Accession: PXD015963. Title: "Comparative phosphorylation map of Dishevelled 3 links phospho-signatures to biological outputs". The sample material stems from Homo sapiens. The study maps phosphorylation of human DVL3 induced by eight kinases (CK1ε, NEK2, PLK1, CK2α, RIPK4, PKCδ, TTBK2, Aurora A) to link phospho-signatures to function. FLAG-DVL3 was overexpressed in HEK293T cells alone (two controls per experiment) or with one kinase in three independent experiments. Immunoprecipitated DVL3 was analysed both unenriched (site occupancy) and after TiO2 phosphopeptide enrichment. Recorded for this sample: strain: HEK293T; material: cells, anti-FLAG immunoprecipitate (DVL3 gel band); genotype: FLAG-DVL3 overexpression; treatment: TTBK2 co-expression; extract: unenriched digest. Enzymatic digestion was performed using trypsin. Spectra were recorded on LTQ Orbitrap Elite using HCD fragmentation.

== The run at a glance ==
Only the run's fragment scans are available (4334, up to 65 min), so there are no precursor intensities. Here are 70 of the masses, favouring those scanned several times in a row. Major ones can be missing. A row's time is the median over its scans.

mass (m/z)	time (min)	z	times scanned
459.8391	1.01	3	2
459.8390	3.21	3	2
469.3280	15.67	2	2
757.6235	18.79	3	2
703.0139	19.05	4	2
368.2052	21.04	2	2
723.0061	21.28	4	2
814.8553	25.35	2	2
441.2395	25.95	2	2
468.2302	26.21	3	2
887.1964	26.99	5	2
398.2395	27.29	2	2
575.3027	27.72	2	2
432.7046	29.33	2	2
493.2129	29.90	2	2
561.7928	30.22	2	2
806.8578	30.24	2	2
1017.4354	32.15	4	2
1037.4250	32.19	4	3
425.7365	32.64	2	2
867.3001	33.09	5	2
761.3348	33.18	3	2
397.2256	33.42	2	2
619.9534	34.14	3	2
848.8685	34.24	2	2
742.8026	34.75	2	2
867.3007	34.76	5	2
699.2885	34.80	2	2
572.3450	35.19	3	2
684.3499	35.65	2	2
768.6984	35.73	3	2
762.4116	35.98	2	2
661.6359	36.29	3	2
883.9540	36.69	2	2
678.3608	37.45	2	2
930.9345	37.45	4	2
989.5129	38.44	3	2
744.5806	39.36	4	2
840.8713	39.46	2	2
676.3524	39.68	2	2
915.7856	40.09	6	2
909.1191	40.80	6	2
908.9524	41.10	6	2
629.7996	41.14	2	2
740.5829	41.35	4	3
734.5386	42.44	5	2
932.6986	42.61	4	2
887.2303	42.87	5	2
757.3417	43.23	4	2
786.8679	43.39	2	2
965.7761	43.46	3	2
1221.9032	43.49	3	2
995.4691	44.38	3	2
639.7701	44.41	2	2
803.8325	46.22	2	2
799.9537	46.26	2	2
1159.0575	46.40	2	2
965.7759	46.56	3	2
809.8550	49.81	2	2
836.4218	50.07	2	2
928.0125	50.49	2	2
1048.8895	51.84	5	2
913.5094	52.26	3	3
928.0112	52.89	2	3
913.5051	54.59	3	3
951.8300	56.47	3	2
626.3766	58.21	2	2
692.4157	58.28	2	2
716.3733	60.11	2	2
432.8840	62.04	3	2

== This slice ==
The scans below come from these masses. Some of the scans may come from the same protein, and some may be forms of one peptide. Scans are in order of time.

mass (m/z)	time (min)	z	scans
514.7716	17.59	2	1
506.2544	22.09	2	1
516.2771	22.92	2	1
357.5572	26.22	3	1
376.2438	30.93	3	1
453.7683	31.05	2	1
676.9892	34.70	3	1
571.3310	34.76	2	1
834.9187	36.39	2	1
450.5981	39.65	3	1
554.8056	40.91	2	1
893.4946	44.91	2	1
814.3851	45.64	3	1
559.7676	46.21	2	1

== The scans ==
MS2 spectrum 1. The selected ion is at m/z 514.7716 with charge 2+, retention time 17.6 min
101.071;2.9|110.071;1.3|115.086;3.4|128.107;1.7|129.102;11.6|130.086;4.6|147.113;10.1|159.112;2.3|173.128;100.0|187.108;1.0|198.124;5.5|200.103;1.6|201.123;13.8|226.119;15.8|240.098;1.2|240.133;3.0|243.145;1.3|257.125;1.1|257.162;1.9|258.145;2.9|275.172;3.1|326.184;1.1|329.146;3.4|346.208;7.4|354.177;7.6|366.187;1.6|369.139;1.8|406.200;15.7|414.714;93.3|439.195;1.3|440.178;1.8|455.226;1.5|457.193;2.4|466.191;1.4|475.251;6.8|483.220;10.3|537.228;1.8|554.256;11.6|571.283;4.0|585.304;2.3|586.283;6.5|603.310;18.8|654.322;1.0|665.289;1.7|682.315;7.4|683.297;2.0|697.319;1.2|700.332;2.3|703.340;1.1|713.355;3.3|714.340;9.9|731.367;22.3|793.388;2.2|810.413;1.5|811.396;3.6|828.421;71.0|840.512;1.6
Assignment: SLPQQEAQK
Reliability: 0.99
Fragment ions:
* 147.113 = y1
* 275.172 = y2
* 346.208 = y3
* 475.251 = y4
* 603.310 = y5
* 731.367 = y6
* 366.187 = y6^2
* 828.421 = y7
* 414.714 = y7^2
* 201.123 = b2
* 129.102 = y1-H2O
* 130.086 = y1-NH3
* 257.162 = y2-H2O
* 258.145 = y2-NH3
* 585.304 = y5-H2O
* 586.283 = y5-NH3
* 713.355 = y6-H2O
* 714.340 = y6-NH3
* 810.413 = y7-H2O
* 811.396 = y7-NH3
* 406.200 = y7-NH3^2
* 173.128 = a2
* 198.124 = internal PQ-CO
* 200.103 = internal AQ
* 226.119 = internal PQ
* 257.125 = internal QQ
* 329.146 = internal QEA
* 354.177 = internal PQQ
* 483.220 = internal PQQE
* 554.256 = internal PQQEA
* 682.315 = internal PQQEAQ
* 101.071 = Imm-Q

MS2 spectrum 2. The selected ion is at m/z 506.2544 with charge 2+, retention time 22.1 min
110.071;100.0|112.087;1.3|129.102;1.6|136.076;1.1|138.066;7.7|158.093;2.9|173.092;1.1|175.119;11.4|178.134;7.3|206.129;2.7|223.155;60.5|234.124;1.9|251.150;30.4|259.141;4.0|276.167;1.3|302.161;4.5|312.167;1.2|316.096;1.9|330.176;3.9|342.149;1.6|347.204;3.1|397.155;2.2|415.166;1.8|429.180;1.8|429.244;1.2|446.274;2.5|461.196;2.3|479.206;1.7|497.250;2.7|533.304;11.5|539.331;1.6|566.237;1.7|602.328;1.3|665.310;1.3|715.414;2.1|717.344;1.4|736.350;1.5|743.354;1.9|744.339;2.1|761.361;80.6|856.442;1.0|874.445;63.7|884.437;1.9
Assignment: HLC[+125.0477]SVATR
Reliability: 0.90
Fragment ions:
* 175.119 = y1
* 276.167 = y2
* 347.204 = y3
* 446.274 = y4
* 533.304 = y5
* 761.361 = y6
* 874.445 = y7
* 251.150 = b2
* 479.206 = b3
* 566.237 = b4
* 665.310 = b5
* 736.350 = b6
* 158.093 = y1-NH3
* 259.141 = y2-NH3
* 330.176 = y3-NH3
* 429.244 = y4-NH3
* 743.354 = y6-H2O
* 744.339 = y6-NH3
* 856.442 = y7-H2O
* 461.196 = b3-H2O
* 223.155 = a2
* 497.250 = prec-H2O^2
* 173.092 = internal AT
* 316.096 = internal C[+125.0477]S
* 342.149 = internal LC[+125.0477]
* 397.155 = internal C[+125.0477]SV-H2O
* 415.166 = internal C[+125.0477]SV
* 429.180 = internal LC[+125.0477]S
* 110.071 = Imm-H
* 112.087 = Imm-R-NH3

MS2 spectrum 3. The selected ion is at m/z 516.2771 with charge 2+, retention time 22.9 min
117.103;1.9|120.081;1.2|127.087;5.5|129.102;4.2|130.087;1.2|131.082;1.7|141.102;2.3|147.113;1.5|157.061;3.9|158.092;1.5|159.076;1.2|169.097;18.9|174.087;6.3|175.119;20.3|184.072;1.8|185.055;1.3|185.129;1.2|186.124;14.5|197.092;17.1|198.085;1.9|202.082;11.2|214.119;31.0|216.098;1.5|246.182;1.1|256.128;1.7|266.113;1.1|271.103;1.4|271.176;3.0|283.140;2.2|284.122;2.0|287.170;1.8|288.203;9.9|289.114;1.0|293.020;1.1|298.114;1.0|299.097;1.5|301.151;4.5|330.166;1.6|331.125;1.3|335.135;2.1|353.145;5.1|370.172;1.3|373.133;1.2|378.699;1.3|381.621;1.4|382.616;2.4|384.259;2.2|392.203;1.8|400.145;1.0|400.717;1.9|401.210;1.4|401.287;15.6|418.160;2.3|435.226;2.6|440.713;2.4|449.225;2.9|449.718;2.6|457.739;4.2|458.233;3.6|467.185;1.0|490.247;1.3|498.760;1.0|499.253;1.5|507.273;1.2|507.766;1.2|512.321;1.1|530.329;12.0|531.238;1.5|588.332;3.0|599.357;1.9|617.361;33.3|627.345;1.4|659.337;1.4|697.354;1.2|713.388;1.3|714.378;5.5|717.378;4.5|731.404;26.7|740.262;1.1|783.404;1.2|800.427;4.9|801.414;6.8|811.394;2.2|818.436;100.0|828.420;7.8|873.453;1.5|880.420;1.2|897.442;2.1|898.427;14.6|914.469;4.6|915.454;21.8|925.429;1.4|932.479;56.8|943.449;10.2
Assignment: VNSNSELIR
Reliability: 0.99
Fragment ions:
* 175.119 = y1
* 288.203 = y2
* 401.287 = y3
* 530.329 = y4
* 617.361 = y5
* 731.404 = y6
* 818.436 = y7
* 932.479 = y8
* 214.119 = b2
* 301.151 = b3
* 158.092 = y1-NH3
* 271.176 = y2-NH3
* 384.259 = y3-NH3
* 512.321 = y4-H2O
* 599.357 = y5-H2O
* 713.388 = y6-H2O
* 714.378 = y6-NH3
* 800.427 = y7-H2O
* 801.414 = y7-NH3
* 400.717 = y7-H2O^2
* 401.210 = y7-NH3^2
* 914.469 = y8-H2O
* 915.454 = y8-NH3
* 457.739 = y8-H2O^2
* 458.233 = y8-NH3^2
* 197.092 = b2-NH3
* 283.140 = b3-H2O
* 284.122 = b3-NH3
* 186.124 = a2
* 507.273 = prec-H2O^2
* 507.766 = prec-NH3^2
* 174.087 = internal NS-CO
* 184.072 = internal NS-H2O
* 202.082 = internal NS
* 271.103 = internal SNS-H2O
* 289.114 = internal SNS
* 330.166 = internal SEL
* 331.125 = internal NSE
* 418.160 = internal SNSE

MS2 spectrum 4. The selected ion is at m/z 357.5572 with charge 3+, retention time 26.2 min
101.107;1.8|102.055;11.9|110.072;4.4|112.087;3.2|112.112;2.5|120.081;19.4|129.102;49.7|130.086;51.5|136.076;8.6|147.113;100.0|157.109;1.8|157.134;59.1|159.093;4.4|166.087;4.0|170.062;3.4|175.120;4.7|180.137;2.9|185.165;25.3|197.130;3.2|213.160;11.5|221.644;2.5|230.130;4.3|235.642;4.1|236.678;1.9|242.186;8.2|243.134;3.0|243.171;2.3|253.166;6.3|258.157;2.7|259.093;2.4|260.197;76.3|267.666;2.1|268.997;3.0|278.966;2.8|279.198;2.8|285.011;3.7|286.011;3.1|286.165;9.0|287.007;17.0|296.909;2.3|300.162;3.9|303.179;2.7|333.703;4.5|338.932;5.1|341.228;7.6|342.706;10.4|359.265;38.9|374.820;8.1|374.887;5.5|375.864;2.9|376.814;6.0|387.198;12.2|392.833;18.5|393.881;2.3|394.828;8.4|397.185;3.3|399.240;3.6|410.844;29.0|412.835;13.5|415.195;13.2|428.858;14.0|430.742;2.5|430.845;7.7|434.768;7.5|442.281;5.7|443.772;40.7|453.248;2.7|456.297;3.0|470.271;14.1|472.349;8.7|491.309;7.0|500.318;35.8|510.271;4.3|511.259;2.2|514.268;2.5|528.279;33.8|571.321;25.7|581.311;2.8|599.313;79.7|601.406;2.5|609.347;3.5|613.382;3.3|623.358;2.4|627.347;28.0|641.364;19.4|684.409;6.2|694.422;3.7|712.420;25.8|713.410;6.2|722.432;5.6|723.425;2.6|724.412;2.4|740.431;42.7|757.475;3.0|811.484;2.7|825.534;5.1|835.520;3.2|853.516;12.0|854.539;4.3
Assignment: AIREEIVLK
Reliability: 0.99
Fragment ions:
* 147.113 = y1
* 260.197 = y2
* 359.265 = y3
* 180.137 = y3^2
* 472.349 = y4
* 236.678 = y4^2
* 443.772 = y7^2
* 500.318 = y8^2
* 341.228 = b3
* 470.271 = b4
* 235.642 = b4^2
* 599.313 = b5
* 300.162 = b5^2
* 129.102 = y1-H2O
* 130.086 = y1-NH3
* 242.186 = y2-H2O
* 243.171 = y2-NH3
* 712.420 = y6-H2O
* 713.410 = y6-NH3
* 434.768 = y7-H2O^2
* 491.309 = y8-H2O^2
* 453.248 = b4-NH3
* 581.311 = b5-H2O
* 157.134 = a2
* 571.321 = a5
* 185.165 = internal IV-CO
* 213.160 = internal IV
* 243.134 = internal EI
* 259.093 = internal EE
* 397.185 = internal REE-H2O
* 415.195 = internal REE
* 528.279 = internal IREE
* 101.107 = Imm-K
* 102.055 = Imm-E
* 112.087 = Imm-R-NH3

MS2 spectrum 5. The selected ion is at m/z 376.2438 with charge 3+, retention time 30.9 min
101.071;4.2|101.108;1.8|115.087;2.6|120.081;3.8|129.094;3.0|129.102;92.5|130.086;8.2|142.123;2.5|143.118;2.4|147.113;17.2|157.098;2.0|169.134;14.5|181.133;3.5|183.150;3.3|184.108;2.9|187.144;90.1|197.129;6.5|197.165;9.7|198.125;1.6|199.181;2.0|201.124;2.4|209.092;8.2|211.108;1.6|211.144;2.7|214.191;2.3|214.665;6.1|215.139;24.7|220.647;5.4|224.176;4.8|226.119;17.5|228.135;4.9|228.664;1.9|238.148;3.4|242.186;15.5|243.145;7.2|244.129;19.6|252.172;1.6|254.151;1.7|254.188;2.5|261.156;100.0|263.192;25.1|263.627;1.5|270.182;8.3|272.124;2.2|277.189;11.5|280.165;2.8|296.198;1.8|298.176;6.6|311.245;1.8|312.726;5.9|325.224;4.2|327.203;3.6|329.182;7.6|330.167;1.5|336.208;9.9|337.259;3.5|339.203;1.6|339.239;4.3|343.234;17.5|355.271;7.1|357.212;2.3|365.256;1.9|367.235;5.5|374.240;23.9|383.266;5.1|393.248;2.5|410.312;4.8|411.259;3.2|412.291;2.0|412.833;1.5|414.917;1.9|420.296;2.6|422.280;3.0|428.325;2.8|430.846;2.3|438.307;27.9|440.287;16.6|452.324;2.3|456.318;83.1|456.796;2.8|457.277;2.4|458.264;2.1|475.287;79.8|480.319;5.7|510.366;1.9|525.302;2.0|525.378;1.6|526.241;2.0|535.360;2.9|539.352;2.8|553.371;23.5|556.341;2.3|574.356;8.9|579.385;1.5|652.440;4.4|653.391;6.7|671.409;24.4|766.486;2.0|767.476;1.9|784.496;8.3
Assignment: TLKLPVTINK
Reliability: 0.99
Fragment ions:
* 147.113 = y1
* 261.156 = y2
* 374.240 = y3
* 475.287 = y4
* 238.148 = y4^2
* 574.356 = y5
* 671.409 = y6
* 336.208 = y6^2
* 784.496 = y7
* 456.796 = y8^2
* 215.139 = b2
* 343.234 = b3
* 456.318 = b4
* 228.664 = b4^2
* 553.371 = b5
* 277.189 = b5^2
* 652.440 = b6
* 129.102 = y1-H2O
* 130.086 = y1-NH3
* 243.145 = y2-H2O
* 244.129 = y2-NH3
* 357.212 = y3-NH3
* 457.277 = y4-H2O
* 458.264 = y4-NH3
* 556.341 = y5-H2O
* 327.203 = y6-H2O^2
* 766.486 = y7-H2O
* 197.129 = b2-H2O
* 325.224 = b3-H2O
* 438.307 = b4-H2O
* 535.360 = b5-H2O
* 187.144 = a2
* 428.325 = a4
* 525.378 = a5
* 183.150 = internal LP-CO
* 201.124 = internal VT
* 211.144 = internal LP
* 214.191 = internal LK-CO
* 228.135 = internal IN
* 242.186 = internal LK
* 280.165 = internal PVT-H2O
* 298.176 = internal PVT
* 329.182 = internal TIN
* 339.239 = internal KLP
* 355.271 = internal LKL
* 411.259 = internal LPVT
* 452.324 = internal LKLP
* 525.302 = internal PVTIN
* 101.108 = Imm-K

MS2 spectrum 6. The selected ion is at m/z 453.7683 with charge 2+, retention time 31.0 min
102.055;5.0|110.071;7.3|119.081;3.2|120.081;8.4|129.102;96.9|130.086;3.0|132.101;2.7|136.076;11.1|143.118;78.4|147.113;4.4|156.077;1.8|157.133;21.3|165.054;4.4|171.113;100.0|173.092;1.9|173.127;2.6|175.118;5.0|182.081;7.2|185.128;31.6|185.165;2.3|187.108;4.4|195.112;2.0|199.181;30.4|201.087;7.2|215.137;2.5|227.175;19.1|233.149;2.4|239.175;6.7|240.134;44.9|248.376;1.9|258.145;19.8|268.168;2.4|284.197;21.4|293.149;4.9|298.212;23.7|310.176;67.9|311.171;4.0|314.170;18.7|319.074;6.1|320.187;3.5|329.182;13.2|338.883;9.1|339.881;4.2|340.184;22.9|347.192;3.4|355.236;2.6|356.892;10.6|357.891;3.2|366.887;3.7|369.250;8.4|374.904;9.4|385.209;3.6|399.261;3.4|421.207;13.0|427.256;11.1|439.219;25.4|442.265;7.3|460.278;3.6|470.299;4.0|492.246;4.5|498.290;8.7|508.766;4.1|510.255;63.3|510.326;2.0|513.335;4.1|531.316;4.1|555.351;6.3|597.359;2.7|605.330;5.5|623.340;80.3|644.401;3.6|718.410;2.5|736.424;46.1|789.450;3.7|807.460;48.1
Assignment: VAILAEKY
Reliability: 0.99
Fragment ions:
* 182.081 = y1
* 310.176 = y2
* 439.219 = y3
* 510.255 = y4
* 623.340 = y5
* 736.424 = y6
* 807.460 = y7
* 171.113 = b2
* 284.197 = b3
* 597.359 = b6
* 293.149 = y2-NH3
* 421.207 = y3-H2O
* 492.246 = y4-H2O
* 605.330 = y5-H2O
* 718.410 = y6-H2O
* 789.450 = y7-H2O
* 143.118 = a2
* 157.133 = internal AI-CO
* 173.092 = internal AE-CO
* 185.128 = internal AI
* 199.181 = internal IL-CO
* 201.087 = internal AE
* 227.175 = internal IL
* 240.134 = internal EK-H2O
* 258.145 = internal EK
* 298.212 = internal AIL
* 311.171 = internal AEK-H2O
* 314.170 = internal LAE
* 329.182 = internal AEK
* 369.250 = internal AILA
* 427.256 = internal ILAE
* 442.265 = internal LAEK
* 102.055 = Imm-E
* 136.076 = Imm-Y

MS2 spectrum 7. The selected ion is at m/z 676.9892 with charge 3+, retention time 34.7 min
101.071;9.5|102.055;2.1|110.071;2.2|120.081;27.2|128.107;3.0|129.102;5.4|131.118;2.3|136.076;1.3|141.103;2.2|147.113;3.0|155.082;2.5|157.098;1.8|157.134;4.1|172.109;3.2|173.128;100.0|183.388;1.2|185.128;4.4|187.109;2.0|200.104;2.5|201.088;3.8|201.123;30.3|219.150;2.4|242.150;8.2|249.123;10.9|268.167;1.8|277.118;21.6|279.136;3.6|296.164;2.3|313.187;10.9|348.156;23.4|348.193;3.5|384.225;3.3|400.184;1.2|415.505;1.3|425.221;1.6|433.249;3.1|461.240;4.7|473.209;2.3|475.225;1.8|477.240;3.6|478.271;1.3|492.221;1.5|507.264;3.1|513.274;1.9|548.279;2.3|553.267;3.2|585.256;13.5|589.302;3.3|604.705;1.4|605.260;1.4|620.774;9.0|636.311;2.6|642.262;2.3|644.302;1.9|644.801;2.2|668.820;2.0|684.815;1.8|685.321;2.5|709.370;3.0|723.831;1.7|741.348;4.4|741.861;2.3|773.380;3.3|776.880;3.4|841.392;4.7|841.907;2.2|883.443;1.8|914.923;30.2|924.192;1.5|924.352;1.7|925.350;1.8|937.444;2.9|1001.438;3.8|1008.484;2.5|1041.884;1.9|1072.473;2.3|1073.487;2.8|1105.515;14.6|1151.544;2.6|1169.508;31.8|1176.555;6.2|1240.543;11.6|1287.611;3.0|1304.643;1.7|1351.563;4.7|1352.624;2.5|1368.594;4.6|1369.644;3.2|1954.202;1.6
Assignment: TVFEALQAPAC[+125.0477]HENM[+15.9949]VK
Reliability: 0.90
Fragment ions:
* 147.113 = y1
* 507.264 = y4
* 636.311 = y5
* 1001.438 = y7
* 1072.473 = y8
* 1169.508 = y9
* 585.256 = y9^2
* 1240.543 = y10
* 620.774 = y10^2
* 1368.594 = y11
* 684.815 = y11^2
* 741.348 = y12^2
* 776.880 = y13^2
* 841.392 = y14^2
* 914.923 = y15^2
* 201.123 = b2
* 348.193 = b3
* 477.240 = b4
* 548.279 = b5
* 129.102 = y1-H2O
* 709.370 = y6-CH4SO
* 1105.515 = y9-CH4SO
* 1176.555 = y10-CH4SO
* 1351.563 = y11-NH3
* 173.128 = a2
* 157.134 = internal AL-CO
* 172.109 = internal QA-CO
* 185.128 = internal AL
* 200.104 = internal QA
* 201.088 = internal EA
* 242.150 = internal LQ
* 249.123 = internal FE-CO
* 277.118 = internal FE
* 313.187 = internal ALQ
* 348.156 = internal FEA
* 384.225 = internal ALQA
* 461.240 = internal FEAL
* 101.071 = Imm-Q
* 102.055 = Imm-E
* 110.071 = Imm-H
* 120.081 = Imm-F
* 685.321 = y11^2 13C

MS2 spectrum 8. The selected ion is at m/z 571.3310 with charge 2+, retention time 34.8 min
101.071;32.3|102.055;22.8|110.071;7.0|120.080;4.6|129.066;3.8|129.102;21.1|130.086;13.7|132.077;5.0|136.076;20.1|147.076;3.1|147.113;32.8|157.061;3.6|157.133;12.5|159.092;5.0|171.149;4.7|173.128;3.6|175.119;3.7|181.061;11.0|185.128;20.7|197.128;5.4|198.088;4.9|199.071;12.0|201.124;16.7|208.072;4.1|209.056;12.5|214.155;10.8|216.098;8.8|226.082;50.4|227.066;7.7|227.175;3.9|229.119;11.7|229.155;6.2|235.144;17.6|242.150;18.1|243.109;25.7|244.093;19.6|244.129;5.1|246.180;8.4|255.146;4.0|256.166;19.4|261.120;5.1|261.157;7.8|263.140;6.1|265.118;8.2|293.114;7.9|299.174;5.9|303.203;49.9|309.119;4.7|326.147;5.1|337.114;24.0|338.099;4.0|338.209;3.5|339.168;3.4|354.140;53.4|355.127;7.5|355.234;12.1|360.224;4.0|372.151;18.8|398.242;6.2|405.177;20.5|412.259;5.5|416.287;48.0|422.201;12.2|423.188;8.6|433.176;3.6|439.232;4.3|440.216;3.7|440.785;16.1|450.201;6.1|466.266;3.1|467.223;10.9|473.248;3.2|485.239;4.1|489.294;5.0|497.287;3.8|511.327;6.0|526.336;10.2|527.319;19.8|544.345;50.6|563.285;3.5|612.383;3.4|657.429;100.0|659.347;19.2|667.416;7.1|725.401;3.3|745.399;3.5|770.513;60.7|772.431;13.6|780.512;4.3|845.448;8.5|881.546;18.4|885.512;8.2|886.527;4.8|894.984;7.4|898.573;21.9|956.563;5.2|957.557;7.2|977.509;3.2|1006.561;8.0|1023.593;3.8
Assignment: ENQLLQIGVK
Reliability: 0.99
Fragment ions:
* 147.113 = y1
* 246.180 = y2
* 303.203 = y3
* 416.287 = y4
* 544.345 = y5
* 657.429 = y6
* 770.513 = y7
* 898.573 = y8
* 244.093 = b2
* 372.151 = b3
* 485.239 = b4
* 129.102 = y1-H2O
* 130.086 = y1-NH3
* 229.155 = y2-NH3
* 527.319 = y5-NH3
* 881.546 = y8-NH3
* 226.082 = b2-H2O
* 227.066 = b2-NH3
* 354.140 = b3-H2O
* 355.127 = b3-NH3
* 467.223 = b4-H2O
* 102.055 = a1
* 216.098 = a2
* 214.155 = internal QL-CO
* 227.175 = internal LL
* 242.150 = internal QL
* 243.109 = internal NQ
* 299.174 = internal QIG
* 355.234 = internal QLL
* 398.242 = internal QIGV
* 101.071 = Imm-Q

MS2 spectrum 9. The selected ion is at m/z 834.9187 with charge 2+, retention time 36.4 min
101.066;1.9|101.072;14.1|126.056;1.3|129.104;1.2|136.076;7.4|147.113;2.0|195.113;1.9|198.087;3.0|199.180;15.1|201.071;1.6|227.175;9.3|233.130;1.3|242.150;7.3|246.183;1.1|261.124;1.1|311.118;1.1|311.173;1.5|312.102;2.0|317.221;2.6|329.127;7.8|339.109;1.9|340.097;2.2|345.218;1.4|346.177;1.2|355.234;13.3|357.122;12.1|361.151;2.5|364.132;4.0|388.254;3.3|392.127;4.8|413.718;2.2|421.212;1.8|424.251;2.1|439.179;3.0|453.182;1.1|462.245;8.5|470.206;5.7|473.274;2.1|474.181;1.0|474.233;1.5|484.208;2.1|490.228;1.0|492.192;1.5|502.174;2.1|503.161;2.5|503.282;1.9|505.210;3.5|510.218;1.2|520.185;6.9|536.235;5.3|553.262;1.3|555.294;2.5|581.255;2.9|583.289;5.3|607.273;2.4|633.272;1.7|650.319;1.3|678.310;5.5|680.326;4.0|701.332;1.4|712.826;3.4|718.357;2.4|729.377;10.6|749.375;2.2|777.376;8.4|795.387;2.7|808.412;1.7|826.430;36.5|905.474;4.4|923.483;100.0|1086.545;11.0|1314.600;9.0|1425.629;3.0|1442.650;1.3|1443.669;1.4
Assignment: LLQC[+125.0477]YPPPEDAAVK
Reliability: 0.90
Fragment ions:
* 147.113 = y1
* 246.183 = y2
* 317.221 = y3
* 388.254 = y4
* 503.282 = y5
* 729.377 = y7
* 826.430 = y8
* 413.718 = y8^2
* 923.483 = y9
* 462.245 = y9^2
* 1086.545 = y10
* 1314.600 = y11
* 1442.650 = y12
* 227.175 = b2
* 355.234 = b3
* 583.289 = b4
* 808.412 = y8-H2O
* 905.474 = y9-H2O
* 1425.629 = y12-NH3
* 712.826 = y12-H2O^2
* 199.180 = a2
* 555.294 = a4
* 195.113 = internal PP
* 233.130 = internal YP-CO
* 242.150 = internal LQ
* 261.124 = internal YP
* 329.127 = internal QC[+125.0477]-CO
* 357.122 = internal QC[+125.0477]
* 364.132 = internal C[+125.0477]Y-CO
* 392.127 = internal C[+125.0477]Y
* 439.179 = internal PPED
* 470.206 = internal LQC[+125.0477]
* 510.218 = internal PPEDA
* 520.185 = internal QC[+125.0477]Y
* 536.235 = internal PPPED
* 581.255 = internal PPEDAA
* 607.273 = internal PPPEDA
* 633.272 = internal LQC[+125.0477]Y
* 101.072 = Imm-Q
* 136.076 = Imm-Y

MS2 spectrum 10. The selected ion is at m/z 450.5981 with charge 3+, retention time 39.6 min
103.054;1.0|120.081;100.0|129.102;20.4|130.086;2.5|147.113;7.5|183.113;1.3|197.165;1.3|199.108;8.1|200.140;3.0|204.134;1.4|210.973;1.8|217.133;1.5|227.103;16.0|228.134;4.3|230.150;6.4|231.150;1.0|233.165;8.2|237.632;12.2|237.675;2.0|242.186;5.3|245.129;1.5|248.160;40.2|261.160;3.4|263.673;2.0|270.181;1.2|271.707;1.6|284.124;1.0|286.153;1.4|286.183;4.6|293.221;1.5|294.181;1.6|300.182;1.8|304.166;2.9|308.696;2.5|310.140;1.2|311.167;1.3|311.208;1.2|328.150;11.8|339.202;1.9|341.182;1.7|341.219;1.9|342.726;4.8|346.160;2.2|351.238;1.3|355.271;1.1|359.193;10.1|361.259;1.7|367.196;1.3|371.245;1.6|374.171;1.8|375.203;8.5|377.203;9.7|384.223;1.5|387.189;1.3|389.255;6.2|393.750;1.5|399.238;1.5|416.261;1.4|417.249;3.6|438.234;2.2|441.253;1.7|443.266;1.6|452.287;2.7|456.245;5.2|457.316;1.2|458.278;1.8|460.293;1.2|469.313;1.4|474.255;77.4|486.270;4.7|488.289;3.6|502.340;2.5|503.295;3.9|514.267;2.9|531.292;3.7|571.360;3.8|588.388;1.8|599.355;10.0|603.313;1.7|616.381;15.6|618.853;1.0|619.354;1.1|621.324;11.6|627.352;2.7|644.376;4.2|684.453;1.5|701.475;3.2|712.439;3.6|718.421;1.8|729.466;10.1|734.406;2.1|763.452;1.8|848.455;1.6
Assignment: IKFINLFPETK
Reliability: 0.99
Fragment ions:
* 147.113 = y1
* 248.160 = y2
* 377.203 = y3
* 474.255 = y4
* 237.632 = y4^2
* 621.324 = y5
* 311.167 = y5^2
* 734.406 = y6
* 848.455 = y7
* 618.853 = y10^2
* 242.186 = b2
* 389.255 = b3
* 502.340 = b4
* 616.381 = b5
* 308.696 = b5^2
* 729.466 = b6
* 129.102 = y1-H2O
* 130.086 = y1-NH3
* 230.150 = y2-H2O
* 359.193 = y3-H2O
* 456.245 = y4-H2O
* 603.313 = y5-H2O
* 371.245 = b3-H2O
* 599.355 = b5-NH3
* 300.182 = b5-NH3^2
* 712.439 = b6-NH3
* 361.259 = a3
* 588.388 = a5
* 701.475 = a6
* 199.108 = internal PE-CO
* 200.140 = internal IN-CO
* 217.133 = internal FP-CO
* 227.103 = internal PE
* 228.134 = internal IN
* 233.165 = internal FI-CO
* 245.129 = internal FP
* 261.160 = internal FI
* 310.140 = internal PET-H2O
* 328.150 = internal PET
* 341.219 = internal INL
* 374.171 = internal FPE
* 375.203 = internal FIN
* 488.289 = internal FINL
* 503.295 = internal KFIN
* 120.081 = Imm-F
* 619.354 = y10^2 13C

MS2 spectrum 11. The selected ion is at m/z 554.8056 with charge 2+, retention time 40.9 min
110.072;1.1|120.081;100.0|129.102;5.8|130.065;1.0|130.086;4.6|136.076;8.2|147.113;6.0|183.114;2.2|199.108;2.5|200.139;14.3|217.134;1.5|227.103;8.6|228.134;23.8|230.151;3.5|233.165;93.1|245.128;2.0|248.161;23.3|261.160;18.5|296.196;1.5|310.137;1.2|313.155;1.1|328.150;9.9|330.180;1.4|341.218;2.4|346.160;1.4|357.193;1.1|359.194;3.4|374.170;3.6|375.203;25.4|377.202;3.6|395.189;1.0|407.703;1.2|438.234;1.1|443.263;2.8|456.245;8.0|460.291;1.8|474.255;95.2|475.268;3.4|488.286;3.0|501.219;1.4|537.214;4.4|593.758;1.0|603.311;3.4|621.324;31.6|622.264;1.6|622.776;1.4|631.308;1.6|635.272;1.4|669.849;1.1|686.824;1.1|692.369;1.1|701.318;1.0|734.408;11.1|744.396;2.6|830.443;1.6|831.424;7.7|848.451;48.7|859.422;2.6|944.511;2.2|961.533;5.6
Compared with scan 10, the neutral mass is about 241.18 Da lighter. The peaks in common include that scan's y1, y2, y3, y4, y5, y6 and y7. Shifted by that mass: that scan's b4 to 261.160 (b2 here), b5 to 375.203 (b3 here), b6 to 488.286 (b4 here).
Assignment: FINLFPETK
Reliability: 0.99
Fragment ions:
* 147.113 = y1
* 248.161 = y2
* 377.202 = y3
* 474.255 = y4
* 621.324 = y5
* 734.408 = y6
* 848.451 = y7
* 961.533 = y8
* 261.160 = b2
* 375.203 = b3
* 488.286 = b4
* 129.102 = y1-H2O
* 130.086 = y1-NH3
* 230.151 = y2-H2O
* 359.194 = y3-H2O
* 456.245 = y4-H2O
* 603.311 = y5-H2O
* 830.443 = y7-H2O
* 831.424 = y7-NH3
* 944.511 = y8-NH3
* 357.193 = b3-H2O
* 233.165 = a2
* 460.291 = a4
* 199.108 = internal PE-CO
* 200.139 = internal IN-CO
* 217.134 = internal FP-CO
* 227.103 = internal PE
* 228.134 = internal IN
* 245.128 = internal FP
* 310.137 = internal PET-H2O
* 328.150 = internal PET
* 341.218 = internal INL
* 374.170 = internal FPE
* 120.081 = Imm-F

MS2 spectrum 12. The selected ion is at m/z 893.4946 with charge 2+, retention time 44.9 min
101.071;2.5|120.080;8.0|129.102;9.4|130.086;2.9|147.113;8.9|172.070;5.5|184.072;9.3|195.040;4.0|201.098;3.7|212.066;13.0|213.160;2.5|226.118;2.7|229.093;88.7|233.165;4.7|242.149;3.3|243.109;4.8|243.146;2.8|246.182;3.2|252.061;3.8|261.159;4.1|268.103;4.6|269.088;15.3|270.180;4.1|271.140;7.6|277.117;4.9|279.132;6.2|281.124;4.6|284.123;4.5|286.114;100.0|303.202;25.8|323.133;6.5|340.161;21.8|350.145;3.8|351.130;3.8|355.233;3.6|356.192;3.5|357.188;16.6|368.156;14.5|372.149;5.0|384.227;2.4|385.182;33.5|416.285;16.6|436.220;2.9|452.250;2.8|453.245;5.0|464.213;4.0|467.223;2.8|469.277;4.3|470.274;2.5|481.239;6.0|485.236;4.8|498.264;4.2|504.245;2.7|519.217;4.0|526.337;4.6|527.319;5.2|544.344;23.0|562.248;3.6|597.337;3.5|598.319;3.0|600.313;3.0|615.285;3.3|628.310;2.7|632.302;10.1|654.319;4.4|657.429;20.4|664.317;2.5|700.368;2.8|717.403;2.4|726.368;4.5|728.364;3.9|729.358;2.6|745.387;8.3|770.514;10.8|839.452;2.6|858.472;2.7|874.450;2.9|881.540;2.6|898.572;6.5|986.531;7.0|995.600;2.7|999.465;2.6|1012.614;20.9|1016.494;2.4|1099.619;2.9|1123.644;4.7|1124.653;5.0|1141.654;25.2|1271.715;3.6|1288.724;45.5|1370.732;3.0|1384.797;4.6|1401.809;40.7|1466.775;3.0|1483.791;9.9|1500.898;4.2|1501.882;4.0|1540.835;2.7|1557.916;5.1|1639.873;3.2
Compared with scan 8, this peptide measures about 644.33 Da heavier. The peaks in common include scan 8's y1, y2, y3, y4, y5, y6, y7 and y8.
Assignment: NNGVLFENQLLQIGVK
Reliability: 0.99
Fragment ions:
* 147.113 = y1
* 246.182 = y2
* 303.202 = y3
* 416.285 = y4
* 544.344 = y5
* 657.429 = y6
* 770.514 = y7
* 898.572 = y8
* 1012.614 = y9
* 1141.654 = y10
* 1288.724 = y11
* 1401.809 = y12
* 1557.916 = y14
* 229.093 = b2
* 286.114 = b3
* 385.182 = b4
* 498.264 = b5
* 1483.791 = b13
* 1639.873 = b15
* 129.102 = y1-H2O
* 130.086 = y1-NH3
* 527.319 = y5-NH3
* 881.540 = y8-NH3
* 995.600 = y9-NH3
* 1123.644 = y10-H2O
* 1384.797 = y12-NH3
* 212.066 = b2-NH3
* 268.103 = b3-H2O
* 269.088 = b3-NH3
* 368.156 = b4-NH3
* 481.239 = b5-NH3
* 628.310 = b6-NH3
* 1466.775 = b13-NH3
* 201.098 = a2
* 357.188 = a4
* 470.274 = a5
* 172.070 = internal NG
* 213.160 = internal VL
* 233.165 = internal LF-CO
* 242.149 = internal QL
* 243.109 = internal NQ
* 261.159 = internal LF
* 270.180 = internal GVL
* 271.140 = internal NGV
* 277.117 = internal FE
* 355.233 = internal QLL
* 356.192 = internal NQL
* 372.149 = internal ENQ
* 384.227 = internal NGVL
* 469.277 = internal NQLL
* 485.236 = internal ENQL
* 504.245 = internal LFEN
* 519.217 = internal FENQ
* 101.071 = Imm-Q
* 120.080 = Imm-F
* 1124.653 = y10-H2O 13C

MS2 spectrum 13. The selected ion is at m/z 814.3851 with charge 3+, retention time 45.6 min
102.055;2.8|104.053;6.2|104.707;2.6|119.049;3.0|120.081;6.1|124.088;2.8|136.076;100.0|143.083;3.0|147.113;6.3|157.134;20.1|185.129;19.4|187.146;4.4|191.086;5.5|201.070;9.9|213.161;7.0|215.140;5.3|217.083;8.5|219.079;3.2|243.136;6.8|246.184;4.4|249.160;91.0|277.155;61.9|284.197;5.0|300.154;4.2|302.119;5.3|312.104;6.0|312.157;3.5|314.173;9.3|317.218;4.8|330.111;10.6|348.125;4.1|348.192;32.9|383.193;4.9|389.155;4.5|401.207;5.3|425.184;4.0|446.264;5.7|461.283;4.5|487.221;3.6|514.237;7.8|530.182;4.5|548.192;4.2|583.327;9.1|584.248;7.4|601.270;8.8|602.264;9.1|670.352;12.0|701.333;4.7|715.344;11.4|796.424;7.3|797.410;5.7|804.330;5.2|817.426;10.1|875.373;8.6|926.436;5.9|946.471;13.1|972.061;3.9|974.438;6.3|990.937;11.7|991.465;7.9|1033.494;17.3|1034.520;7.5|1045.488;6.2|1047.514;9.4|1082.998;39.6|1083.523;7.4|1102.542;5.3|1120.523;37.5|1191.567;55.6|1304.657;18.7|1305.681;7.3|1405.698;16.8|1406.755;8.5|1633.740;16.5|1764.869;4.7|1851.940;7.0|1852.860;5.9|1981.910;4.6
Assignment: YLALESMC[+125.0477]TLASSEFSHEAVK
Reliability: 0.90
Fragment ions:
* 147.113 = y1
* 246.184 = y2
* 317.218 = y3
* 446.264 = y4
* 583.327 = y5
* 670.352 = y6
* 817.426 = y7
* 946.471 = y8
* 1033.494 = y9
* 1120.523 = y10
* 1191.567 = y11
* 1304.657 = y12
* 1405.698 = y13
* 1633.740 = y14
* 990.937 = y17^2
* 1082.998 = y19^2
* 277.155 = b2
* 348.192 = b3
* 461.283 = b4
* 249.160 = a2
* 157.134 = internal LA-CO
* 185.129 = internal LA
* 187.146 = internal TL-CO
* 191.086 = internal SM-CO
* 201.070 = internal SM-H2O
* 215.140 = internal TL
* 217.083 = internal ES
* 219.079 = internal SM
* 243.136 = internal LE
* 300.154 = internal EAV
* 302.119 = internal C[+125.0477]T-CO
* 312.104 = internal C[+125.0477]T-H2O
* 314.173 = internal ALE
* 330.111 = internal C[+125.0477]T
* 348.125 = internal ESM
* 401.207 = internal ALES
* 514.237 = internal C[+125.0477]TLA
* 102.055 = Imm-E
* 104.053 = Imm-M
* 120.081 = Imm-F
* 136.076 = Imm-Y

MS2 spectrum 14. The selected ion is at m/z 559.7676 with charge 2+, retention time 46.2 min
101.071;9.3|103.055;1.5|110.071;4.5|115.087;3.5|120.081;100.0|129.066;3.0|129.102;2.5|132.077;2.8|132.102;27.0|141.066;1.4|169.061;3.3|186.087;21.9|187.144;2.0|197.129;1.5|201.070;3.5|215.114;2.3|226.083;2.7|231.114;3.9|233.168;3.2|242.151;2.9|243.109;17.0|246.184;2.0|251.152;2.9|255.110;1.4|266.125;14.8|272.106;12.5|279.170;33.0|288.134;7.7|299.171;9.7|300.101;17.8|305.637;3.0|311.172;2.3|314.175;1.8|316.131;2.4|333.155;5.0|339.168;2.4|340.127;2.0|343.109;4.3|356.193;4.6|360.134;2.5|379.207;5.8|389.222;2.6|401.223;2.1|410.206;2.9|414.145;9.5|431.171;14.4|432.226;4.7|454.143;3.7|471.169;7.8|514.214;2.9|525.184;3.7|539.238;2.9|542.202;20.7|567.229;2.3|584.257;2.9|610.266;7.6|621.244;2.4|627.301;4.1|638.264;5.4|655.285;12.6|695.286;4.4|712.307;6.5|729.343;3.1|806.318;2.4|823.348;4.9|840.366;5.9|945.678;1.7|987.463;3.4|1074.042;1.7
Assignment: AC[+125.0477]NQLGQFL
Reliability: 0.90
Fragment ions:
* 132.102 = y1
* 279.170 = y2
* 300.101 = b2
* 414.145 = b3
* 542.202 = b4
* 655.285 = b5
* 712.307 = b6
* 840.366 = b7
* 638.264 = b5-NH3
* 695.286 = b6-NH3
* 823.348 = b7-NH3
* 272.106 = a2
* 186.087 = internal GQ
* 215.114 = internal NQ-CO
* 242.151 = internal QL
* 243.109 = internal NQ
* 299.171 = internal QLG
* 333.155 = internal GQF
* 343.109 = internal C[+125.0477]N
* 356.193 = internal NQL
* 471.169 = internal C[+125.0477]NQ
* 101.071 = Imm-Q
* 120.081 = Imm-F

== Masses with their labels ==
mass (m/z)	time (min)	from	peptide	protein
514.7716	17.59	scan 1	SLPQQEAQK	AP2A1
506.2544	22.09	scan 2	HLC[+125.0477]SVATR	AP2A1
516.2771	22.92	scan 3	VNSNSELIR	AP2A1 (or a close relative)
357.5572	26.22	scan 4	AIREEIVLK	AP2A1
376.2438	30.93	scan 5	TLKLPVTINK	AP2A1
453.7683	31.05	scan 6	VAILAEKY	AP2A1 (or a close relative)
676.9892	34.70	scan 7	TVFEALQAPAC[+125.0477]HENM[+15.9949]VK	AP2A1
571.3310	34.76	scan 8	ENQLLQIGVK	AP2A1
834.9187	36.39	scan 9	LLQC[+125.0477]YPPPEDAAVK	AP2A1
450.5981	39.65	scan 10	IKFINLFPETK	AP2A1
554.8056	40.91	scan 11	FINLFPETK	AP2A1
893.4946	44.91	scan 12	NNGVLFENQLLQIGVK	AP2A1
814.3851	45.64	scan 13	YLALESMC[+125.0477]TLASSEFSHEAVK	AP2A1 (or a close relative)
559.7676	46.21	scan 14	AC[+125.0477]NQLGQFL	AP2A1 (or a close relative)

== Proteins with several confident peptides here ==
- Scans 1, 2, 3, 4, 5, 6, 7, 8, 9, 10, 11, 12, 13 and 14: 14 peptides of AP-2 complex subunit alpha-1 (AP2A1, O95782). These scans cover residues 102-110, 264-277, 330-338, 347-367, 419-435, 482-498, 531-538, 546-556, 751-766, 854-863 and 883-891 of its 977 residues. 4 of the peptides could also come from a close relative.